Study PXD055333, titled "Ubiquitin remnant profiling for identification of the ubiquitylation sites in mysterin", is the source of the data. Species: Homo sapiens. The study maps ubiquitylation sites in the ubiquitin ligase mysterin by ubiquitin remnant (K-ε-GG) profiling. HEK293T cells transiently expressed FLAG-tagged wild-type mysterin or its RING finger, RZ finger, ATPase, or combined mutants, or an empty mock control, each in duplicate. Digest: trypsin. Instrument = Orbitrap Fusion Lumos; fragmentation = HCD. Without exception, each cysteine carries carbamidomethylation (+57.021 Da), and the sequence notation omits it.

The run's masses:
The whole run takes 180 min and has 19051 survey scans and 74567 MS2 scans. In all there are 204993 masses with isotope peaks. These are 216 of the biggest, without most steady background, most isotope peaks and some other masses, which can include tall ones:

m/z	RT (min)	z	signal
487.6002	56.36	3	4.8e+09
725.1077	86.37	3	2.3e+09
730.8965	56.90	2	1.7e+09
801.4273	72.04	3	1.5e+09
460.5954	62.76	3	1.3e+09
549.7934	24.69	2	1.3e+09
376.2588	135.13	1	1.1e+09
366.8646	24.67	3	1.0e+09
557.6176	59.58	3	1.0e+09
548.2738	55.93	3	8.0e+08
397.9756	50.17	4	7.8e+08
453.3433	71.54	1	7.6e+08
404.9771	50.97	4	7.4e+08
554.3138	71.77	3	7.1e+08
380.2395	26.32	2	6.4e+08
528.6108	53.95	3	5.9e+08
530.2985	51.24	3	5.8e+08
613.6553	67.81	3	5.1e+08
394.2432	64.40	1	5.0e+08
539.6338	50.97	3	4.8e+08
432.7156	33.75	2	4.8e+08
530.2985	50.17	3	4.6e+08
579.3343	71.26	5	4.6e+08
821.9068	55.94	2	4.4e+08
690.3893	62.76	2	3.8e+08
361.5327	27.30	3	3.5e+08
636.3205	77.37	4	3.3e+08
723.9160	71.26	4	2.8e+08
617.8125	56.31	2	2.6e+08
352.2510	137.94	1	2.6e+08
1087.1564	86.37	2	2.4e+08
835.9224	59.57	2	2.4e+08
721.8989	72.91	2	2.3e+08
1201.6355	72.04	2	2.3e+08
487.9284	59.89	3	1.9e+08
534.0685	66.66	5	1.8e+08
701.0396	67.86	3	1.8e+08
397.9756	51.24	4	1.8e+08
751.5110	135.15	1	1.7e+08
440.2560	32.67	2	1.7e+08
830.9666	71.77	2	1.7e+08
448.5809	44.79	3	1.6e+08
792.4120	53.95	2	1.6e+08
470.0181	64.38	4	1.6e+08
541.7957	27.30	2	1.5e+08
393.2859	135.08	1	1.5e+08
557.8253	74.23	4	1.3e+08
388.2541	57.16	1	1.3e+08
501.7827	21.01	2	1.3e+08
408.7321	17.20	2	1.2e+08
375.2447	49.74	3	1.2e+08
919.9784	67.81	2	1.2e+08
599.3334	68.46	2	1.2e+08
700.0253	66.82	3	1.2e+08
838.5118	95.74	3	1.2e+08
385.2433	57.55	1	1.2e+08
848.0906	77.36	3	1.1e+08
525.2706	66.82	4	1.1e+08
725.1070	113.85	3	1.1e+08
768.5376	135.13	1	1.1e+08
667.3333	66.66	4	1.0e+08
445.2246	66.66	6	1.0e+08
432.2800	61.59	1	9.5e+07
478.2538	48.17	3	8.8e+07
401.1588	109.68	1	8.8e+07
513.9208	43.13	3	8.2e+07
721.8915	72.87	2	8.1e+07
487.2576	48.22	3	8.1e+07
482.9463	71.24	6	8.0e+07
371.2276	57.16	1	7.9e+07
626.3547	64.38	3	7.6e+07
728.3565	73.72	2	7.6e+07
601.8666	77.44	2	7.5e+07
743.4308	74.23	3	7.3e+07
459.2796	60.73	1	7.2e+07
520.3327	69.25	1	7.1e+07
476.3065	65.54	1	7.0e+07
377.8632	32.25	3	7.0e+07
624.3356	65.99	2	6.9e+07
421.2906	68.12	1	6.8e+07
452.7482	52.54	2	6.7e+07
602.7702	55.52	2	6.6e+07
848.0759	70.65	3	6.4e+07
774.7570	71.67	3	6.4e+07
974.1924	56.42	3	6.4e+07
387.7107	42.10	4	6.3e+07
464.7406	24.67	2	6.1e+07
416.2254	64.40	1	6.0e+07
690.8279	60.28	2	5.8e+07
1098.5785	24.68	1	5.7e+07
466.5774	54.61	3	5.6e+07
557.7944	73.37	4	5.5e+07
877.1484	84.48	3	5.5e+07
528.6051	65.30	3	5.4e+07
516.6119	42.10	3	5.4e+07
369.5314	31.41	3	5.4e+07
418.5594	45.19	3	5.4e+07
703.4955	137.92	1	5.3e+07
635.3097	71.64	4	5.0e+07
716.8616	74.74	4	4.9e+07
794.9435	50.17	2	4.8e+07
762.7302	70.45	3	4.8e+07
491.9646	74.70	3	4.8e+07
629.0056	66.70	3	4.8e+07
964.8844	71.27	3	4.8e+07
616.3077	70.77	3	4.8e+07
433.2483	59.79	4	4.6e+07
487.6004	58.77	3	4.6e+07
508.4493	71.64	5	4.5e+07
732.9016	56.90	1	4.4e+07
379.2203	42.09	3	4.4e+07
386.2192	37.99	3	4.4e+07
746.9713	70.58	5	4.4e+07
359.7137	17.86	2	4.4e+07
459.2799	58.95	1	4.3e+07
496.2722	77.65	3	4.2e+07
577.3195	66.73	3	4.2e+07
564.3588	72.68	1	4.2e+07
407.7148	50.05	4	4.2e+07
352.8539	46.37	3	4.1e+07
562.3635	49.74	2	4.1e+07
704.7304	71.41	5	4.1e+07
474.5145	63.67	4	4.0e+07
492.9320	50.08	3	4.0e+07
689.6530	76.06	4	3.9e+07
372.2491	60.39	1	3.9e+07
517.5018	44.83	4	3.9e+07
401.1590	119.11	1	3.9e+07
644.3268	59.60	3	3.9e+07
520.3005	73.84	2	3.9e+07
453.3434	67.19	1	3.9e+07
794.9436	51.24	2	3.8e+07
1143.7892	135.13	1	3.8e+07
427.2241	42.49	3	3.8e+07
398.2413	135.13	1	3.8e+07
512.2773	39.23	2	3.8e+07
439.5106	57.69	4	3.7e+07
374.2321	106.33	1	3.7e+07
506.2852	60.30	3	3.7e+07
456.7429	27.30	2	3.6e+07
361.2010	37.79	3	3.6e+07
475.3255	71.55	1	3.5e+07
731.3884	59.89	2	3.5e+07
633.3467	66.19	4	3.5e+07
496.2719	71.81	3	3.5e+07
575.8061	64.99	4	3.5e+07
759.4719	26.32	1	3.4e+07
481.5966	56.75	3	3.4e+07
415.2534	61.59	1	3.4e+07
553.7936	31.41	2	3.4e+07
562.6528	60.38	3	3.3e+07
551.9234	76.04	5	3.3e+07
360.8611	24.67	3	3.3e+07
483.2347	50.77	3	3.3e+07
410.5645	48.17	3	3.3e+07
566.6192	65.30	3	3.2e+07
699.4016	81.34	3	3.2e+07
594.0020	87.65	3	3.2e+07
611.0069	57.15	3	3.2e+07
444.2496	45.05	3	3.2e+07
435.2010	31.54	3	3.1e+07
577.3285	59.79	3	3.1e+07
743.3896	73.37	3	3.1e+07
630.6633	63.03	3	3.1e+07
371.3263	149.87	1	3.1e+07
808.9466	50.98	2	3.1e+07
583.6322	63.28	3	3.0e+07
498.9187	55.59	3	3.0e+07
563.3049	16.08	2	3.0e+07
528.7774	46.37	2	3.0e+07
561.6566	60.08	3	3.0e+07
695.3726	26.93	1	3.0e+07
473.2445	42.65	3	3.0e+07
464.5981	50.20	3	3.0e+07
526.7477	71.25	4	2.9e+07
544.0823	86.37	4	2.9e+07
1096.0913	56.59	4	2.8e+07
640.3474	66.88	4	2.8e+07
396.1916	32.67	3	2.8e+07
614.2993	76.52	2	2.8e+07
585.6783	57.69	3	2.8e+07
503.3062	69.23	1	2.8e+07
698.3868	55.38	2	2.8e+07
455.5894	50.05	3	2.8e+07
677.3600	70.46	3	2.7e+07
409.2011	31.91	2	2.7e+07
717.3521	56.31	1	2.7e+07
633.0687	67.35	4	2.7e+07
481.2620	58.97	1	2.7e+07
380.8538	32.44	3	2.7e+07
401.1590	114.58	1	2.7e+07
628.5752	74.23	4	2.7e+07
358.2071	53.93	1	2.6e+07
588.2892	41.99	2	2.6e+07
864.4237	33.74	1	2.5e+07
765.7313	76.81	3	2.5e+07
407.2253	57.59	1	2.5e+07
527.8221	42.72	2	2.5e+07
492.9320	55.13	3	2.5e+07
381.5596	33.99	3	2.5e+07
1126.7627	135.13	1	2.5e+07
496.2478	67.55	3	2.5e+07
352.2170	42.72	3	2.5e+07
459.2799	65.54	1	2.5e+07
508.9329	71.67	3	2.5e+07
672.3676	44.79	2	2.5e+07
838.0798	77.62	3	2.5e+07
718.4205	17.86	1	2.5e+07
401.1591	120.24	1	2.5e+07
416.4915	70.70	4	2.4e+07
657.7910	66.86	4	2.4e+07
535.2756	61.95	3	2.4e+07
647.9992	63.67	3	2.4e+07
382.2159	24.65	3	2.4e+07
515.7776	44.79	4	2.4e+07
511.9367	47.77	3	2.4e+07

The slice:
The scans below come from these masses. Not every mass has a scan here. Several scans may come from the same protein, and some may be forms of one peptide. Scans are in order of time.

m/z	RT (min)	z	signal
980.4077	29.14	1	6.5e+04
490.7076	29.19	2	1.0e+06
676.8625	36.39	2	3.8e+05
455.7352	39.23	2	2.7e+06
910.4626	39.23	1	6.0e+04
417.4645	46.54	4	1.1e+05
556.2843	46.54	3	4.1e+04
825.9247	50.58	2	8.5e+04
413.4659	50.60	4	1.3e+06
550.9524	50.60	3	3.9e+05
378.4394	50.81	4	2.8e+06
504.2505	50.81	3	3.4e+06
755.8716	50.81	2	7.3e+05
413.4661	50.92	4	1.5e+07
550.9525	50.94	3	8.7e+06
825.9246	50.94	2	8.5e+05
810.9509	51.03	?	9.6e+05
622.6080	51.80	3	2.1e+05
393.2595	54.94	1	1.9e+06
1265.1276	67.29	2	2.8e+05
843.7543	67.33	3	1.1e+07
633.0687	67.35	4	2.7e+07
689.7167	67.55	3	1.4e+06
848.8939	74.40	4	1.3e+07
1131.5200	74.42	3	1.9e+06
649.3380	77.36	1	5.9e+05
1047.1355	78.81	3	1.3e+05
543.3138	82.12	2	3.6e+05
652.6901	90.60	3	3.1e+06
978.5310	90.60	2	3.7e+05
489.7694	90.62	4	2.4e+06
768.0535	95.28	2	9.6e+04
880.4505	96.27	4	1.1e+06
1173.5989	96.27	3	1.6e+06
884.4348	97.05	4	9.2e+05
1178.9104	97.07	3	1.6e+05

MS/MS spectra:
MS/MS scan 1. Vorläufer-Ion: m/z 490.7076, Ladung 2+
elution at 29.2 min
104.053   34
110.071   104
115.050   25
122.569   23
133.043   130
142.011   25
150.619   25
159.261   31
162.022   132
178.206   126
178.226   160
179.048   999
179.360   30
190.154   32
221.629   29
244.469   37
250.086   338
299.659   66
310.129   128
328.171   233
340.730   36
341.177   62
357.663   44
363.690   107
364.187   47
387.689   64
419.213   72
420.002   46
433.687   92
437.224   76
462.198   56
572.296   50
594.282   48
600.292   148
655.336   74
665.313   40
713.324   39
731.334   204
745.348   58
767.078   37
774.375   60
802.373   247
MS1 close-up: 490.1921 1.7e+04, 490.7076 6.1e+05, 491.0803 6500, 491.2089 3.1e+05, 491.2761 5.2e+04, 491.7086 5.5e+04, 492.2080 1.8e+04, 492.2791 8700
Best candidate: HGK(+114.04)YMAC
Estimated confidence: 95%
Other contenders: n/a
Protein: Tubulin alpha-1A chain (TUBA1A, Q71U36) (or a close relative)
Fragment annotation: immonium M (104.053) | immonium H (110.071) | immonium C(cam) (133.043) | y1 (179.048) | y2 (250.086) | b3-H2O (419.213) | b3 (437.224) | a4 (572.296) | b4 (600.292) | b5-H2O (713.324) | b5 (731.334) | a6 (774.375) | b6 (802.373)

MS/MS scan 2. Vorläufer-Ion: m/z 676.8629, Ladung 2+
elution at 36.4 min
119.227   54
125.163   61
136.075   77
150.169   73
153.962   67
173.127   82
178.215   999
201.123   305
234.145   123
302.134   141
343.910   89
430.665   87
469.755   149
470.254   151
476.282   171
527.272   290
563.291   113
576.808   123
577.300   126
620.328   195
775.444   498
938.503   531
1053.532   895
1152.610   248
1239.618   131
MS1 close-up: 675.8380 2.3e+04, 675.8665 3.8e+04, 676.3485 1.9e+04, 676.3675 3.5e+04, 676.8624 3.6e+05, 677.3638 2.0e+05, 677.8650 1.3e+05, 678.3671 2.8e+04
Best candidate: LSVDYGK(+114.04)K(+114.04)SK
Estimated confidence: 35%
Other contenders: something else, 65%
Protein: Tubulin alpha-1A chain (TUBA1A, Q71U36) (or a close relative), if the peptide is right
Fragment annotation: immonium Y (136.075) | a2 (173.127) | b2 (201.123) | y2 (234.145) | internal SVD (302.134) | y6++ (469.755) | y6++ 13C (470.254) | y3 (476.282) | y7++ (527.272) | y8++ (576.808) | y9++ (620.328) | y5 (775.444) | y6 (938.503) | y7 (1053.532) | y8 (1152.610) | y9 (1239.618)

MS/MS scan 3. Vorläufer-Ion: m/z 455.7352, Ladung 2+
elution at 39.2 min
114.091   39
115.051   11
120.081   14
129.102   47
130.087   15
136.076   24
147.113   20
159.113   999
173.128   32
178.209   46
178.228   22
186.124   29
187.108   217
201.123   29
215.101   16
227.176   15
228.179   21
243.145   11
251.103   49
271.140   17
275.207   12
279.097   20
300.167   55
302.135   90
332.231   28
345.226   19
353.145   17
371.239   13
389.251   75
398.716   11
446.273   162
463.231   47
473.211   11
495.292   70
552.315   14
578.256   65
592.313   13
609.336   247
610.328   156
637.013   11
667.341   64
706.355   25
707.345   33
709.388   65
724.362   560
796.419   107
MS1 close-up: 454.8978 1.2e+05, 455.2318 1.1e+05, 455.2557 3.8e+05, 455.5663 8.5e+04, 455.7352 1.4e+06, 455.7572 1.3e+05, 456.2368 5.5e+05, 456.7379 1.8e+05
Best candidate: SVDYGK(+114.04)K
Estimated confidence: 99%
Other contenders: n/a
Protein: Tubulin alpha-1A chain (TUBA1A, Q71U36) (or a close relative)
Fragment annotation: y1-H2O (129.102) | y1-NH3 (130.087) | immonium Y (136.076) | y1 (147.113) | a2 (159.113) | b2 (187.108) | internal VD (215.101) | internal DY-CO (251.103) | internal DY (279.097) | internal GK(+114.04) (300.167) | b3 (302.135) | y2-H2O (371.239) | y2 (389.251) | y3 (446.273) | internal YGK(+114.04) (463.231) | internal DYGK(+114.04) (578.256) | y4-NH3 (592.313) | y4 (609.336) | y5-H2O (706.355) | y5 (724.362)

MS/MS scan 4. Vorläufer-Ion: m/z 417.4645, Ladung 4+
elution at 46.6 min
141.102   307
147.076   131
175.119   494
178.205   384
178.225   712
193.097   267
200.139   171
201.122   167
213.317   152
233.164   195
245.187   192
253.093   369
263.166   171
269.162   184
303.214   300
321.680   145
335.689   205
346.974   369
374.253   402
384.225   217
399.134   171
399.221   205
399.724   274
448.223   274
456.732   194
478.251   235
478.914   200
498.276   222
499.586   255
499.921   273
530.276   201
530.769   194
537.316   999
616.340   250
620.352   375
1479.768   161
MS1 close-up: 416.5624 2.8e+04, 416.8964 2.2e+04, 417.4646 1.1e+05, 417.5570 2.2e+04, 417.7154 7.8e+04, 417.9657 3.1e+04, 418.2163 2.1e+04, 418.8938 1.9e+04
Best candidate: LDHK(+114.04)FDLM(+15.99)YAKR
Estimated confidence: 99%
Other contenders: n/a
Protein: Tubulin alpha-1A chain (TUBA1A, Q71U36) (or a close relative)
Fragment annotation: y1 (175.119) | a2 (201.122) | y4++ (269.162) | y2 (303.214) | y3 (374.253) | y6++ (399.221) | y7-NH3++ (448.223) | y7++ (456.732) | y8++ (530.276) | y4 (537.316) | y5-CH4SO (620.352)

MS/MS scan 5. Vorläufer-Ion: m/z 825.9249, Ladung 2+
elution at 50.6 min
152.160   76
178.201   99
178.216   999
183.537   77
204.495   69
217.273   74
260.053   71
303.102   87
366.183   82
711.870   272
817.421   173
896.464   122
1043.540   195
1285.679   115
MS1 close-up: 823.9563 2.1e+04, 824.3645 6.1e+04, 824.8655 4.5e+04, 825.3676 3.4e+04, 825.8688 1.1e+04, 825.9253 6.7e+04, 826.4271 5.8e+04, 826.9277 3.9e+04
Best candidate: LDHK(+114.04)FDLMYAKR
Estimated confidence: 90%
Other contenders: n/a
Protein: Tubulin alpha-1A chain (TUBA1A, Q71U36) (or a close relative)
Fragment annotation: b3 (366.183) | y10++ (711.870) | prec-NH3++ (817.421) | y7 (896.464) | y8 (1043.540) | y9 (1285.679)

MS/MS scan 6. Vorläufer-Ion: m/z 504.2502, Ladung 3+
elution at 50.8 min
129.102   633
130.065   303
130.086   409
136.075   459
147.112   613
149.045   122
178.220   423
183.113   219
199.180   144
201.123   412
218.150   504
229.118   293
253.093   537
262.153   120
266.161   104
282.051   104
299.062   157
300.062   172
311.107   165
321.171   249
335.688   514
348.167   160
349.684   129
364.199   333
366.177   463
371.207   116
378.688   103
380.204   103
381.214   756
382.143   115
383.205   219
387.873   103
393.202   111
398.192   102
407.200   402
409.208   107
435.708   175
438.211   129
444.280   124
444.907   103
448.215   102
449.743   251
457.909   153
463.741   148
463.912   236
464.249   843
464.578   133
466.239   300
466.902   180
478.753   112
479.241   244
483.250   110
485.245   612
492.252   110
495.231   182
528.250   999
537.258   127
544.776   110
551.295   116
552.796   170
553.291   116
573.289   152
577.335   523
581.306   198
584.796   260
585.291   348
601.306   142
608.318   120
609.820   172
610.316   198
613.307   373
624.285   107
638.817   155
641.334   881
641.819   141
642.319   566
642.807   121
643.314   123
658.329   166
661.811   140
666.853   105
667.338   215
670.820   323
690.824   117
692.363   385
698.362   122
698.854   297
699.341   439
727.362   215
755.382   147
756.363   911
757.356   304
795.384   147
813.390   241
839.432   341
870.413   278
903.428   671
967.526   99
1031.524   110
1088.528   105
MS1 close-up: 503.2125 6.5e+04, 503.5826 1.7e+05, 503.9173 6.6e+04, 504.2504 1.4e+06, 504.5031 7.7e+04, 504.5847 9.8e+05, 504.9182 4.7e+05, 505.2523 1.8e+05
Compared with scan 4, the neutral mass is about 156.10 Da lighter. Moved by the same mass, divided by the ion's charge: scan 4's y2 to 147.112 (y1 here), y3 to 218.150 (y2 here), y4 to 381.214 (y3 here), y6++ to 321.171 (y5++ here), y7++ to 378.688 (y6++ here).
Best candidate: LDHK(+114.04)FDLM(+15.99)YAK
Estimated confidence: 99%
Other contenders: n/a
Protein: Tubulin alpha-1A chain (TUBA1A, Q71U36) (or a close relative)
Fragment annotation: y1-H2O (129.102) | y1-NH3 (130.086) | immonium Y (136.075) | y1 (147.112) | a2 (201.123) | y2 (218.150) | b2 (229.118) | y5++ (321.171) | b3-H2O (348.167) | b3 (366.177) | y6++ (378.688) | y3 (381.214) | internal M(+15.99)YA (382.143) | b6++ (435.708) | y4-CH4SO (464.249) | b7-H2O++ (483.250) | b7++ (492.252) | internal DHK(+114.04) (495.231) | y4 (528.250) | y8++ (573.289) | y5-CH4SO (577.335) | b4 (608.318) | y9-CH4SO++ (609.820) | y9-CH4SO++ 13C (610.316) | y5 (641.334) | y9++ (641.819) | y10-NH3++ (690.824) | y6-CH4SO (692.363) | b5 (755.382) | y6 (756.363) | y7-CH4SO (839.432) | b6 (870.413) | y7 (903.428)

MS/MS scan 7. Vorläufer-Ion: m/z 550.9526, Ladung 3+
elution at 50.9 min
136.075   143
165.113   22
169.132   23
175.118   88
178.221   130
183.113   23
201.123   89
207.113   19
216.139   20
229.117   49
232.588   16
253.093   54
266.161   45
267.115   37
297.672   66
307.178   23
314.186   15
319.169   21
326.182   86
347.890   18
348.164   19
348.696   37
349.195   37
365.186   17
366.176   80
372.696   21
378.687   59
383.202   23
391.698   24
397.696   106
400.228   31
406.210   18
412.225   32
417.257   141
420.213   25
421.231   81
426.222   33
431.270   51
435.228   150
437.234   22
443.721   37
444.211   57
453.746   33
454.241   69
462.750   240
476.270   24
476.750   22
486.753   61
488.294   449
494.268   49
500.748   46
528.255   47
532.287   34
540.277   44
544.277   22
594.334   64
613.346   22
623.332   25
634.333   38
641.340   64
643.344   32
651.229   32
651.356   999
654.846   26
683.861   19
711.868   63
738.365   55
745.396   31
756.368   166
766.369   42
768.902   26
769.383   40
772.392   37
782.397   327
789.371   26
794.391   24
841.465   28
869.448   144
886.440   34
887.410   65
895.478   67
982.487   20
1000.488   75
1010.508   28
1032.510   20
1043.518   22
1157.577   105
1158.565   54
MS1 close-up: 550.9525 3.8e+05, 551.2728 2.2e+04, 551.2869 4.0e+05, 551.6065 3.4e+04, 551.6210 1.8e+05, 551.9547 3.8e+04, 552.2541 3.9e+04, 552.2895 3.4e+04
Relative to scan 6, the neutral mass is about 140.11 Da heavier. Recurring here: that scan's b2 and b3. Shifted by that mass, divided by the ion's charge: that scan's y8++ to 643.344 (y9++ here), y9++ to 711.868 (y10++ here).
Best candidate: LDHKFDLMYAK(+114.04)R
Estimated confidence: 99%
Other contenders: n/a
Protein: Tubulin alpha-1A chain (TUBA1A, Q71U36) (or a close relative)
Fragment annotation: immonium Y (136.075) | y1 (175.118) | a2 (201.123) | b2 (229.117) | internal DH (253.093) | internal HK (266.161) | y4++ (326.182) | b3-H2O (348.164) | b3 (366.176) | b6++ (378.687) | y5++ (391.698) | y2-NH3 (400.228) | y2 (417.257) | b7-H2O++ (426.222) | b7++ (435.228) | y3 (488.294) | b4 (494.268) | b8++ (500.748) | internal DHKF (528.255) | a5 (613.346) | b5-H2O (623.332) | y4-NH3 (634.333) | b5 (641.340) | y9++ (643.344) | y4 (651.356) | y10++ (711.868) | b6-H2O (738.365) | b6 (756.368) | y11++ (769.383) | y5 (782.397) | b7 (869.448) | y6 (895.478) | b8-H2O (982.487) | b8 (1000.488) | y7 (1010.508) | y8 (1157.577)

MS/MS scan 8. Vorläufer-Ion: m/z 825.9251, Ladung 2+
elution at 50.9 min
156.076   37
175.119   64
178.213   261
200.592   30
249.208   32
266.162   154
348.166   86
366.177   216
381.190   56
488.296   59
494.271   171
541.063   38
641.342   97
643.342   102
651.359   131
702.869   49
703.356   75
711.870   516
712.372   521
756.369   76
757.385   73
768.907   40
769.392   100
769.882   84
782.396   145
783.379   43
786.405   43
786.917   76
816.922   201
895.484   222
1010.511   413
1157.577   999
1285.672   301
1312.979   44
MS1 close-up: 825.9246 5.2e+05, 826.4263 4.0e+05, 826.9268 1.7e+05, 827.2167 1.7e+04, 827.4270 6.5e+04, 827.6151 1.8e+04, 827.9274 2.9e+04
Same neutral mass as scan 7, in a different charge state and at about the same time. Recurring here: that scan's y4, y5, y6, y7, y8, y9++, y10++ and y11++.
Best candidate: LDHKFDLMYAK(+114.04)R
Estimated confidence: 99%
Other contenders: n/a
Protein: Tubulin alpha-1A chain (TUBA1A, Q71U36) (or a close relative)
Fragment annotation: y1 (175.119) | internal HK (266.162) | b3-H2O (348.166) | b3 (366.177) | internal DHK (381.190) | y3 (488.296) | b4 (494.271) | b5 (641.342) | y9++ (643.342) | y4 (651.359) | y10-H2O++ (702.869) | y10-NH3++ (703.356) | y10++ (711.870) | y10++ 13C (712.372) | b6 (756.369) | y11++ (769.392) | y5 (782.396) | prec-H2O++ (816.922) | y6 (895.484) | y7 (1010.511) | y8 (1157.577) | y9 (1285.672)

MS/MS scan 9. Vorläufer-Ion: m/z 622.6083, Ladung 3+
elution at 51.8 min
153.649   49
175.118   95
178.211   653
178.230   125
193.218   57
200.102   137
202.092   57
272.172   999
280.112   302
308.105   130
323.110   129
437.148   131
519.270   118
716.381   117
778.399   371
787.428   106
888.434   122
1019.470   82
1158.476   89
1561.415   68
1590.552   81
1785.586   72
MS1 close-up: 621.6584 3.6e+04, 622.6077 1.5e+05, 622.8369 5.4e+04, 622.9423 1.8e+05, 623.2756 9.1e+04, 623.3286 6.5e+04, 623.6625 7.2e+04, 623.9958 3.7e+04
Best candidate: CFEPANQMVK(+114.04)CDPR
Estimated confidence: 90%
Other contenders: n/a
Protein: Tubulin alpha-1A chain (TUBA1A, Q71U36) (or a close relative)
Fragment annotation: y1 (175.118) | y2 (272.172) | a2 (280.112) | b2 (308.105) | b3 (437.148) | y6 (888.434) | y7 (1019.470)

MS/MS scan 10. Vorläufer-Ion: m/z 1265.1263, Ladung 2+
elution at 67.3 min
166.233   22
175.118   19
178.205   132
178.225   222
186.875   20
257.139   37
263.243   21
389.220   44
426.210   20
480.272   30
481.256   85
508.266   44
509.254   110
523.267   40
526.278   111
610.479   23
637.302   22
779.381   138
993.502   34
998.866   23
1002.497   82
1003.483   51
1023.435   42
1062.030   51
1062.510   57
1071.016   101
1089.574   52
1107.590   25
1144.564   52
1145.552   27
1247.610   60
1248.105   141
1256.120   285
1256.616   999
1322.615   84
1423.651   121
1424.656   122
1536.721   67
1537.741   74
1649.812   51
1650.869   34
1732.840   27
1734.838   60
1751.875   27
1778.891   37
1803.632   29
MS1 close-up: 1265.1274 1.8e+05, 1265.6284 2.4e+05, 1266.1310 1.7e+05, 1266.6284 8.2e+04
Best candidate: QLFHPEQLITGK(+114.04)EDAANNYAR
Estimated confidence: 99%
Other contenders: n/a
Protein: Tubulin alpha-1A chain (TUBA1A, Q71U36) (or a close relative)
Fragment annotation: y1 (175.118) | b3 (389.220) | b4-H2O (508.266) | b4-NH3 (509.254) | y4 (523.267) | b4 (526.278) | y5 (637.302) | y7 (779.381) | b8 (993.502) | y17++ (1002.497) | y9 (1023.435) | y18-H2O++ (1062.030) | y18-NH3++ (1062.510) | y18++ (1071.016) | b9-NH3 (1089.574) | y19++ (1144.564) | prec-H2O++ (1256.120) | prec-NH3++ (1256.616) | y11 (1322.615) | y12 (1423.651) | y12 13C (1424.656) | y13 (1536.721) | y14 (1649.812) | b14-H2O (1732.840)

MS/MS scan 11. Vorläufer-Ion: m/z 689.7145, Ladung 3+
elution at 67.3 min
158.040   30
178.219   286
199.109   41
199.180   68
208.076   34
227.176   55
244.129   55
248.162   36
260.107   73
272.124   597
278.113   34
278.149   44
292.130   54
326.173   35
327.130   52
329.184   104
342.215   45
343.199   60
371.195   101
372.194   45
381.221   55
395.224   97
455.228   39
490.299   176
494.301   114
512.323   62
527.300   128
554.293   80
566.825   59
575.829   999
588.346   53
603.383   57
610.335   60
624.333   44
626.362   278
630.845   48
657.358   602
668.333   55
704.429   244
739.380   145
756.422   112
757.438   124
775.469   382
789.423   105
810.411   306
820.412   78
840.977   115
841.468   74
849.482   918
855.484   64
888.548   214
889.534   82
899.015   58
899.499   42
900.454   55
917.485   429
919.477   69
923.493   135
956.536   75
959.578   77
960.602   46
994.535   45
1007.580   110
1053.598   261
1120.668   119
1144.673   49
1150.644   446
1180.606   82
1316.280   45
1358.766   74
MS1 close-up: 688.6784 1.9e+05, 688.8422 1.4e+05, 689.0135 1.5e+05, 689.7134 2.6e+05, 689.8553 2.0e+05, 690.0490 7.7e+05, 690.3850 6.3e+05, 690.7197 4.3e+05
Best candidate: K(+114.04)VGINYQPPTVVPGGDLAK
Estimated confidence: 99%
Other contenders: n/a
Protein: Tubulin alpha-1A chain (TUBA1A, Q71U36) (or a close relative)
Fragment annotation: internal PT (199.109) | internal NY (278.113) | internal YQ (292.130) | internal PGGD (327.130) | y7++ (329.184) | b2 (342.215) | b3-H2O (381.221) | b4-H2O (494.301) | b4 (512.323) | y11++ (527.300) | y12-H2O++ (566.825) | y12++ (575.829) | b5 (626.362) | y13-H2O++ (630.845) | y7 (657.358) | y8 (756.422) | b6 (789.423) | y9 (855.484) | b7-NH3 (900.454) | b7 (917.485) | y10 (956.536) | y11 (1053.598) | y12 (1150.644)

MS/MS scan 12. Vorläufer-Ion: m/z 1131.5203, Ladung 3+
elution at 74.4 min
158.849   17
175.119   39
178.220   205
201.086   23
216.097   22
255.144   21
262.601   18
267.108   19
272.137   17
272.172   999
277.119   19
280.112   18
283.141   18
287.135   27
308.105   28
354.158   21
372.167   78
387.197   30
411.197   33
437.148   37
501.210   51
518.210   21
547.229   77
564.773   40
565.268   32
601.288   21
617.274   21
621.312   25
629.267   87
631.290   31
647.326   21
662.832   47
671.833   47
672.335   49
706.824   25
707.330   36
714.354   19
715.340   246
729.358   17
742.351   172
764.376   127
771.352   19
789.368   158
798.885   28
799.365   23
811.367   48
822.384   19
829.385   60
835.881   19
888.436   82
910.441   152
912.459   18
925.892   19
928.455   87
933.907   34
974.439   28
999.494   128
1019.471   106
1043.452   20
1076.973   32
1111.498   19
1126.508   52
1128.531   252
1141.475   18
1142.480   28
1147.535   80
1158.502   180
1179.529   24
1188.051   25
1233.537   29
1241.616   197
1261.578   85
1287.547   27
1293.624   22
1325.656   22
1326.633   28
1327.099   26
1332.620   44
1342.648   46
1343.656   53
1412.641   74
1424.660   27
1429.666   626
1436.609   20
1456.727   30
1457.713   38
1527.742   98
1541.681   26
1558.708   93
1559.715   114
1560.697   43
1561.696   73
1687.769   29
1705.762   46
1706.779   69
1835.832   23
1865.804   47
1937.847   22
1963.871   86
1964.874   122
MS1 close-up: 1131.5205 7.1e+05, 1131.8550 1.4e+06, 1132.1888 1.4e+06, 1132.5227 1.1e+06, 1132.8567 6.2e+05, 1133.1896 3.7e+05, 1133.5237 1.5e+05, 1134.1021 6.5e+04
Relative to scan 9, the neutral mass is about 1526.74 Da heavier. Recurring here: that scan's y1, y2, y6 and y7. Shifted by that mass: scan 9's b3 to 1963.871 (b17 here).
Best candidate: AYHEQLSVAEITNACFEPANQMVK(+114.04)CDPR
Estimated confidence: 99%
Other contenders: n/a
Protein: Tubulin alpha-1A chain (TUBA1A, Q71U36) (or a close relative)
Fragment annotation: y1 (175.119) | internal AE (201.086) | internal TN (216.097) | y2-NH3 (255.144) | internal HE (267.108) | y2 (272.172) | internal FE (277.119) | internal CF-CO (280.112) | internal PAN (283.141) | internal TNA (287.135) | internal CF (308.105) | b3-H2O (354.158) | b3 (372.167) | y3 (387.197) | internal PANQ (411.197) | internal CFE (437.148) | b4 (501.210) | y4 (547.229) | b10++ (564.773) | y8-H2O++ (565.268) | internal VK(+114.04)CD (617.274) | b11++ (621.312) | b5 (629.267) | y9++ (631.290) | b12-H2O++ (662.832) | b12++ (671.833) | b12++ 13C (672.335) | y11-NH3++ (706.824) | y11-NH3++ 13C (707.330) | a6 (714.354) | y11++ (715.340) | b6 (742.351) | b14++ (764.376) | y5-H2O (771.352) | y5 (789.368) | b7-H2O (811.367) | b7 (829.385) | b15-NH3++ (835.881) | y6 (888.436) | b8-H2O (910.441) | b8 (928.455) | b9 (999.494) | y7 (1019.471) | b10-NH3 (1111.498) | b10 (1128.531) | y8 (1147.535) | b11 (1241.616) | y9 (1261.578) | y10 (1332.620) | b12 (1342.648) | b12 13C (1343.656) | y11-NH3 (1412.641) | y11 (1429.666) | b14 (1527.742) | y12-NH3 (1541.681) | y12 (1558.708) | y12 13C (1559.715) | b15 (1687.769) | y13 (1705.762) | y13 13C (1706.779) | y14 (1865.804) | b17 (1963.871) | b17 13C (1964.874)

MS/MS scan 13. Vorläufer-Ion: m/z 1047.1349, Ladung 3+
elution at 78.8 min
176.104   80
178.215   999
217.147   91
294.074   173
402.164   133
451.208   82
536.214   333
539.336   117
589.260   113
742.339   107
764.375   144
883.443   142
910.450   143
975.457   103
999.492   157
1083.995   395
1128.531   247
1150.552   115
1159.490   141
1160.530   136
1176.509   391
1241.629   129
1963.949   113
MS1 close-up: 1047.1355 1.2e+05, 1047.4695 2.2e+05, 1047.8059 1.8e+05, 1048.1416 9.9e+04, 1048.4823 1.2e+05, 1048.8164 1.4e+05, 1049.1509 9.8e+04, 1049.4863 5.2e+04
Against scan 12, this peptide measures about 253.16 Da lighter. Recurring here: that scan's b6, b9, b10, b11 and b14++. Shifted by that mass: scan 12's y4 to 294.074 (y2 here), y5 to 536.214 (y3 here), y11 to 1176.509 (y9 here).
Best candidate: AYHEQLSVAEITNACFEPANQMVK(+114.04)CD
Estimated confidence: 90%
Other contenders: n/a
Protein: Tubulin alpha-1A chain (TUBA1A, Q71U36) (or a close relative)
Fragment annotation: y2 (294.074) | y3 (536.214) | b6 (742.339) | b14++ (764.375) | b8-H2O (910.450) | b9 (999.492) | b10 (1128.531) | y9-NH3 (1159.490) | y9 (1176.509) | b11 (1241.629)

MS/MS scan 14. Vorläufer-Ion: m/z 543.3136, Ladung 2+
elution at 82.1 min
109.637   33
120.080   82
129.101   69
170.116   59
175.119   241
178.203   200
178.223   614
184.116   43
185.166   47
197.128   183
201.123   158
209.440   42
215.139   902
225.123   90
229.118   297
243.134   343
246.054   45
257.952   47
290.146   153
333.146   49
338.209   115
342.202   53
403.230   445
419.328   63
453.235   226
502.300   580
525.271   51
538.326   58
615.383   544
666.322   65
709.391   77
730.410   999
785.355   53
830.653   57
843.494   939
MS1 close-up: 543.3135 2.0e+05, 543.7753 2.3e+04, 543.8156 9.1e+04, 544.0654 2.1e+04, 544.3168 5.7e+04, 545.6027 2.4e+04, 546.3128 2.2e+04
Best candidate: EIIDLVLDR
Estimated confidence: 99%
Other contenders: n/a
Protein: Tubulin alpha-1A chain (TUBA1A, Q71U36) (or a close relative)
Fragment annotation: y1 (175.119) | internal ID-CO (201.123) | a2 (215.139) | b2-H2O (225.123) | internal ID (229.118) | b2 (243.134) | y2 (290.146) | b3-H2O (338.209) | internal IID (342.202) | y3 (403.230) | b4-H2O (453.235) | y4 (502.300) | y5 (615.383) | y6 (730.410) | y7 (843.494)

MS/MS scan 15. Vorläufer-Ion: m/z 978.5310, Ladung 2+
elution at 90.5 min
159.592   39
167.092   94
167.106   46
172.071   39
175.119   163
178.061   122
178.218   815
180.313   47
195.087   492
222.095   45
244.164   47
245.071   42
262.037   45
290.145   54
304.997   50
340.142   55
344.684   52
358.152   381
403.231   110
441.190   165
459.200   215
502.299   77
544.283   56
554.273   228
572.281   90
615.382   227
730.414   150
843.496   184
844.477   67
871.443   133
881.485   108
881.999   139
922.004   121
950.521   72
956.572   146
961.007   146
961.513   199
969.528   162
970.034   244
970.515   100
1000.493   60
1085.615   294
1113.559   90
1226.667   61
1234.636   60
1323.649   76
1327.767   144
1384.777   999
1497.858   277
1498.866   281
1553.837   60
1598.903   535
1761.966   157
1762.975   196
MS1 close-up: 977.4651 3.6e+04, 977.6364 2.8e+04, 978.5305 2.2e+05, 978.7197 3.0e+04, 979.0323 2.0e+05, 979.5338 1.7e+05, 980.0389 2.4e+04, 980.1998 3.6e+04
Against scan 14, this peptide measures about 870.43 Da heavier. Shared peaks include that scan's y1, y2, y3, y4, y5, y6 and y7. Shifted by that mass: scan 14's b2 to 1113.559 (b9 here).
Best candidate: GHYTIGK(+114.04)EIIDLVLDR
Estimated confidence: 99%
Other contenders: n/a
Protein: Tubulin alpha-1A chain (TUBA1A, Q71U36) (or a close relative)
Fragment annotation: a2 (167.092) | y1 (175.119) | b2 (195.087) | y2 (290.145) | b3-H2O (340.142) | b3 (358.152) | y3 (403.231) | b4-H2O (441.190) | b4 (459.200) | y4 (502.299) | b5-H2O (554.273) | b5 (572.281) | y5 (615.382) | y6 (730.414) | y7 (843.496) | b7 (871.443) | y14++ (881.485) | y8 (956.572) | prec-H2O++ (969.528) | prec-NH3++ (970.034) | b8 (1000.493) | y9 (1085.615) | b9 (1113.559) | b10 (1226.667) | b11-H2O (1323.649) | y10 (1327.767) | y11 (1384.777) | y12 (1497.858) | y12 13C (1498.866) | b13 (1553.837) | y13 (1598.903) | y14 (1761.966) | y14 13C (1762.975)

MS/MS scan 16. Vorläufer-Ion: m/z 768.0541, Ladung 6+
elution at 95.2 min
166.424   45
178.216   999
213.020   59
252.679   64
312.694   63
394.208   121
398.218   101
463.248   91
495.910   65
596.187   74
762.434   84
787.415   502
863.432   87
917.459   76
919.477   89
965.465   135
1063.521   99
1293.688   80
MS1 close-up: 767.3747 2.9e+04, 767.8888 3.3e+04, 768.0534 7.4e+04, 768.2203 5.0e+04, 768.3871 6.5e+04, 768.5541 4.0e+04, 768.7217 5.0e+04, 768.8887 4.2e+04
Best candidate: IHFPLATYAPVISAEK(+114.04)AYHEQLSVAEITNACFEPANQMVK picked at isotope +1
Estimated confidence: 60%
Other contenders: something else, 40%
Protein: Tubulin alpha-1A chain (TUBA1A, Q71U36) (or a close relative), if the peptide is right
Fragment annotation: y7++ (394.208) | b3 (398.218) | b8-H2O++ (463.248) | b7-H2O (762.434) | y7 (787.415) | y9 (1063.521)

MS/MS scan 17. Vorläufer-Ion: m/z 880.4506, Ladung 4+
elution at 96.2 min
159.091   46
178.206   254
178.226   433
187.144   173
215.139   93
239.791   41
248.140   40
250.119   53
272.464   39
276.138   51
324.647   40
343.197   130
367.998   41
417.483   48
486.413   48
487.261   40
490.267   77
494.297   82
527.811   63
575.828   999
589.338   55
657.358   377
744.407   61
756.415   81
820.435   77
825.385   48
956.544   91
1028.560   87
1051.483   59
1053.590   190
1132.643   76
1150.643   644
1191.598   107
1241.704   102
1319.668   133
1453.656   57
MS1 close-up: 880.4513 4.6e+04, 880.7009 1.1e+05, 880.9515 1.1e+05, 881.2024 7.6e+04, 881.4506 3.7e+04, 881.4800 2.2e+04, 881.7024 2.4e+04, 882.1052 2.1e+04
Against scan 11, this peptide measures about 1451.65 Da heavier. The peaks in common include that scan's y7, y8, y10, y11, y12 and y12++.
Best candidate: TIQFVDWCPTGFK(+114.04)VGINYQPPTVVPGGDLAK
Estimated confidence: 90%
Other contenders: n/a
Protein: Tubulin alpha-1A chain (TUBA1A, Q71U36) (or a close relative)
Fragment annotation: immonium W (159.091) | a2 (187.144) | b2 (215.139) | b3 (343.197) | b4 (490.267) | internal PPTVV (494.297) | y12++ (575.828) | b5 (589.338) | y7 (657.358) | internal PTGFK(+114.04)V (744.407) | y8 (756.415) | y10 (956.544) | y11 (1053.590) | y12-H2O (1132.643) | y12 (1150.643)

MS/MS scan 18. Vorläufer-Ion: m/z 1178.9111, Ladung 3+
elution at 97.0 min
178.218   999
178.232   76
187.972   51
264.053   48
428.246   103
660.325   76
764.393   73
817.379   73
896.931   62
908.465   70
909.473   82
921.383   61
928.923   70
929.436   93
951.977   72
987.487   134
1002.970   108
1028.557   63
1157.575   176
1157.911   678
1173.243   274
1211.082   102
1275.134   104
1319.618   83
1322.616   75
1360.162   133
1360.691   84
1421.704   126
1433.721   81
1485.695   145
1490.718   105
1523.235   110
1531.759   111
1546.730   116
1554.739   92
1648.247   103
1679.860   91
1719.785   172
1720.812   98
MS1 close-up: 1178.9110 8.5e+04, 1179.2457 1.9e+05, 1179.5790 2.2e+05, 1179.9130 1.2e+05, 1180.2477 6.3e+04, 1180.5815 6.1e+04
Best candidate: KLADQCTGLQGFLVFHSFGGGTGSGFTSLLM(+15.99)ER
Estimated confidence: 90%
Other contenders: n/a
Protein: Tubulin alpha-1A chain (TUBA1A, Q71U36) (or a close relative)
Fragment annotation: b4 (428.246) | b12++ (660.325) | y6 (764.393) | b7 (817.379) | y18-CH4SO++ (896.931) | b16++ (908.465) | y18++ (928.923) | b17++ (951.977) | b9 (987.487) | prec-CH4SO+++ (1157.575) | prec-CH4SO+++ 13C (1157.911) | prec-NH3+++ (1173.243) | b12 (1319.618) | y25-NH3++ (1322.616) | y15 (1485.695) | b14 (1531.759) | y17 (1719.785)

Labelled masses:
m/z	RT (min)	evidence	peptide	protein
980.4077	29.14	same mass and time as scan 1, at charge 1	HGK(+114.04)YMAC	TUBA1A (or a close relative)
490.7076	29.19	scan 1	HGK(+114.04)YMAC	TUBA1A (or a close relative)
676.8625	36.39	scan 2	LSVDYGK(+114.04)K(+114.04)SK (only a guess)	TUBA1A (or a close relative), if the peptide is right
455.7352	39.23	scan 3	SVDYGK(+114.04)K	TUBA1A (or a close relative)
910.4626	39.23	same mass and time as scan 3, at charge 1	SVDYGK(+114.04)K	TUBA1A (or a close relative)
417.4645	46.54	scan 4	LDHK(+114.04)FDLM(+15.99)YAKR	TUBA1A (or a close relative)
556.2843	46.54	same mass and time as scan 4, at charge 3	LDHK(+114.04)FDLM(+15.99)YAKR	TUBA1A (or a close relative)
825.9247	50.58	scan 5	LDHK(+114.04)FDLMYAKR	TUBA1A (or a close relative)
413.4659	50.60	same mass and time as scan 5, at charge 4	LDHK(+114.04)FDLMYAKR	TUBA1A (or a close relative)
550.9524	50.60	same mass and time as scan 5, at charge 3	LDHK(+114.04)FDLMYAKR	TUBA1A (or a close relative)
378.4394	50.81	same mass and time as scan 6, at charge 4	LDHK(+114.04)FDLM(+15.99)YAK	TUBA1A (or a close relative)
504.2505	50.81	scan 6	LDHK(+114.04)FDLM(+15.99)YAK	TUBA1A (or a close relative)
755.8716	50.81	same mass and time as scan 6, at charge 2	LDHK(+114.04)FDLM(+15.99)YAK	TUBA1A (or a close relative)
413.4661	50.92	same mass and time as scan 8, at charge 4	LDHKFDLMYAK(+114.04)R	TUBA1A (or a close relative)
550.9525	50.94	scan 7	LDHKFDLMYAK(+114.04)R	TUBA1A (or a close relative)
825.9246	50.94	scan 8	LDHKFDLMYAK(+114.04)R	TUBA1A (or a close relative)
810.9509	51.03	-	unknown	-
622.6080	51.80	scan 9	CFEPANQMVK(+114.04)CDPR	TUBA1A (or a close relative)
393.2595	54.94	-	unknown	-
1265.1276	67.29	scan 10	QLFHPEQLITGK(+114.04)EDAANNYAR	TUBA1A (or a close relative)
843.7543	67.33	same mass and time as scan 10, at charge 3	QLFHPEQLITGK(+114.04)EDAANNYAR	TUBA1A (or a close relative)
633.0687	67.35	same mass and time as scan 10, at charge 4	QLFHPEQLITGK(+114.04)EDAANNYAR	TUBA1A (or a close relative)
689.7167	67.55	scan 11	K(+114.04)VGINYQPPTVVPGGDLAK	TUBA1A (or a close relative)
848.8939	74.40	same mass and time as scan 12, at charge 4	AYHEQLSVAEITNACFEPANQMVK(+114.04)CDPR	TUBA1A (or a close relative)
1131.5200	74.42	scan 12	AYHEQLSVAEITNACFEPANQMVK(+114.04)CDPR	TUBA1A (or a close relative)
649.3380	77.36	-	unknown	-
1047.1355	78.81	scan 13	AYHEQLSVAEITNACFEPANQMVK(+114.04)CD	TUBA1A (or a close relative)
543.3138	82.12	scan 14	EIIDLVLDR	TUBA1A (or a close relative)
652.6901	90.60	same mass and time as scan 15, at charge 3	GHYTIGK(+114.04)EIIDLVLDR	TUBA1A (or a close relative)
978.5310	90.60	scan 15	GHYTIGK(+114.04)EIIDLVLDR	TUBA1A (or a close relative)
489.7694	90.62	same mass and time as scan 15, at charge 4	GHYTIGK(+114.04)EIIDLVLDR	TUBA1A (or a close relative)
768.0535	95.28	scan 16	IHFPLATYAPVISAEK(+114.04)AYHEQLSVAEITNACFEPANQMVK picked at isotope +1 (uncertain)	TUBA1A (or a close relative), if the peptide is right
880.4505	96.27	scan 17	TIQFVDWCPTGFK(+114.04)VGINYQPPTVVPGGDLAK	TUBA1A (or a close relative)
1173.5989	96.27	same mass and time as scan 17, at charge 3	TIQFVDWCPTGFK(+114.04)VGINYQPPTVVPGGDLAK	TUBA1A (or a close relative)
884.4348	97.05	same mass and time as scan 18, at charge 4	KLADQCTGLQGFLVFHSFGGGTGSGFTSLLM(+15.99)ER	TUBA1A (or a close relative)
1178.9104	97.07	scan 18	KLADQCTGLQGFLVFHSFGGGTGSGFTSLLM(+15.99)ER	TUBA1A (or a close relative)

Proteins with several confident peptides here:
- Scans 1, 3, 4, 5, 6, 7, 8, 9, 10, 11, 12, 13, 14, 15, 17 and 18: 13 peptides of Tubulin alpha-1A chain (TUBA1A, Q71U36). These scans cover residues 85-121, 124-156, 158-164, 281-315, 340-370 and 391-402 of its 451 residues. Each could also come from a close relative. Scans 2 and 16 may belong here too.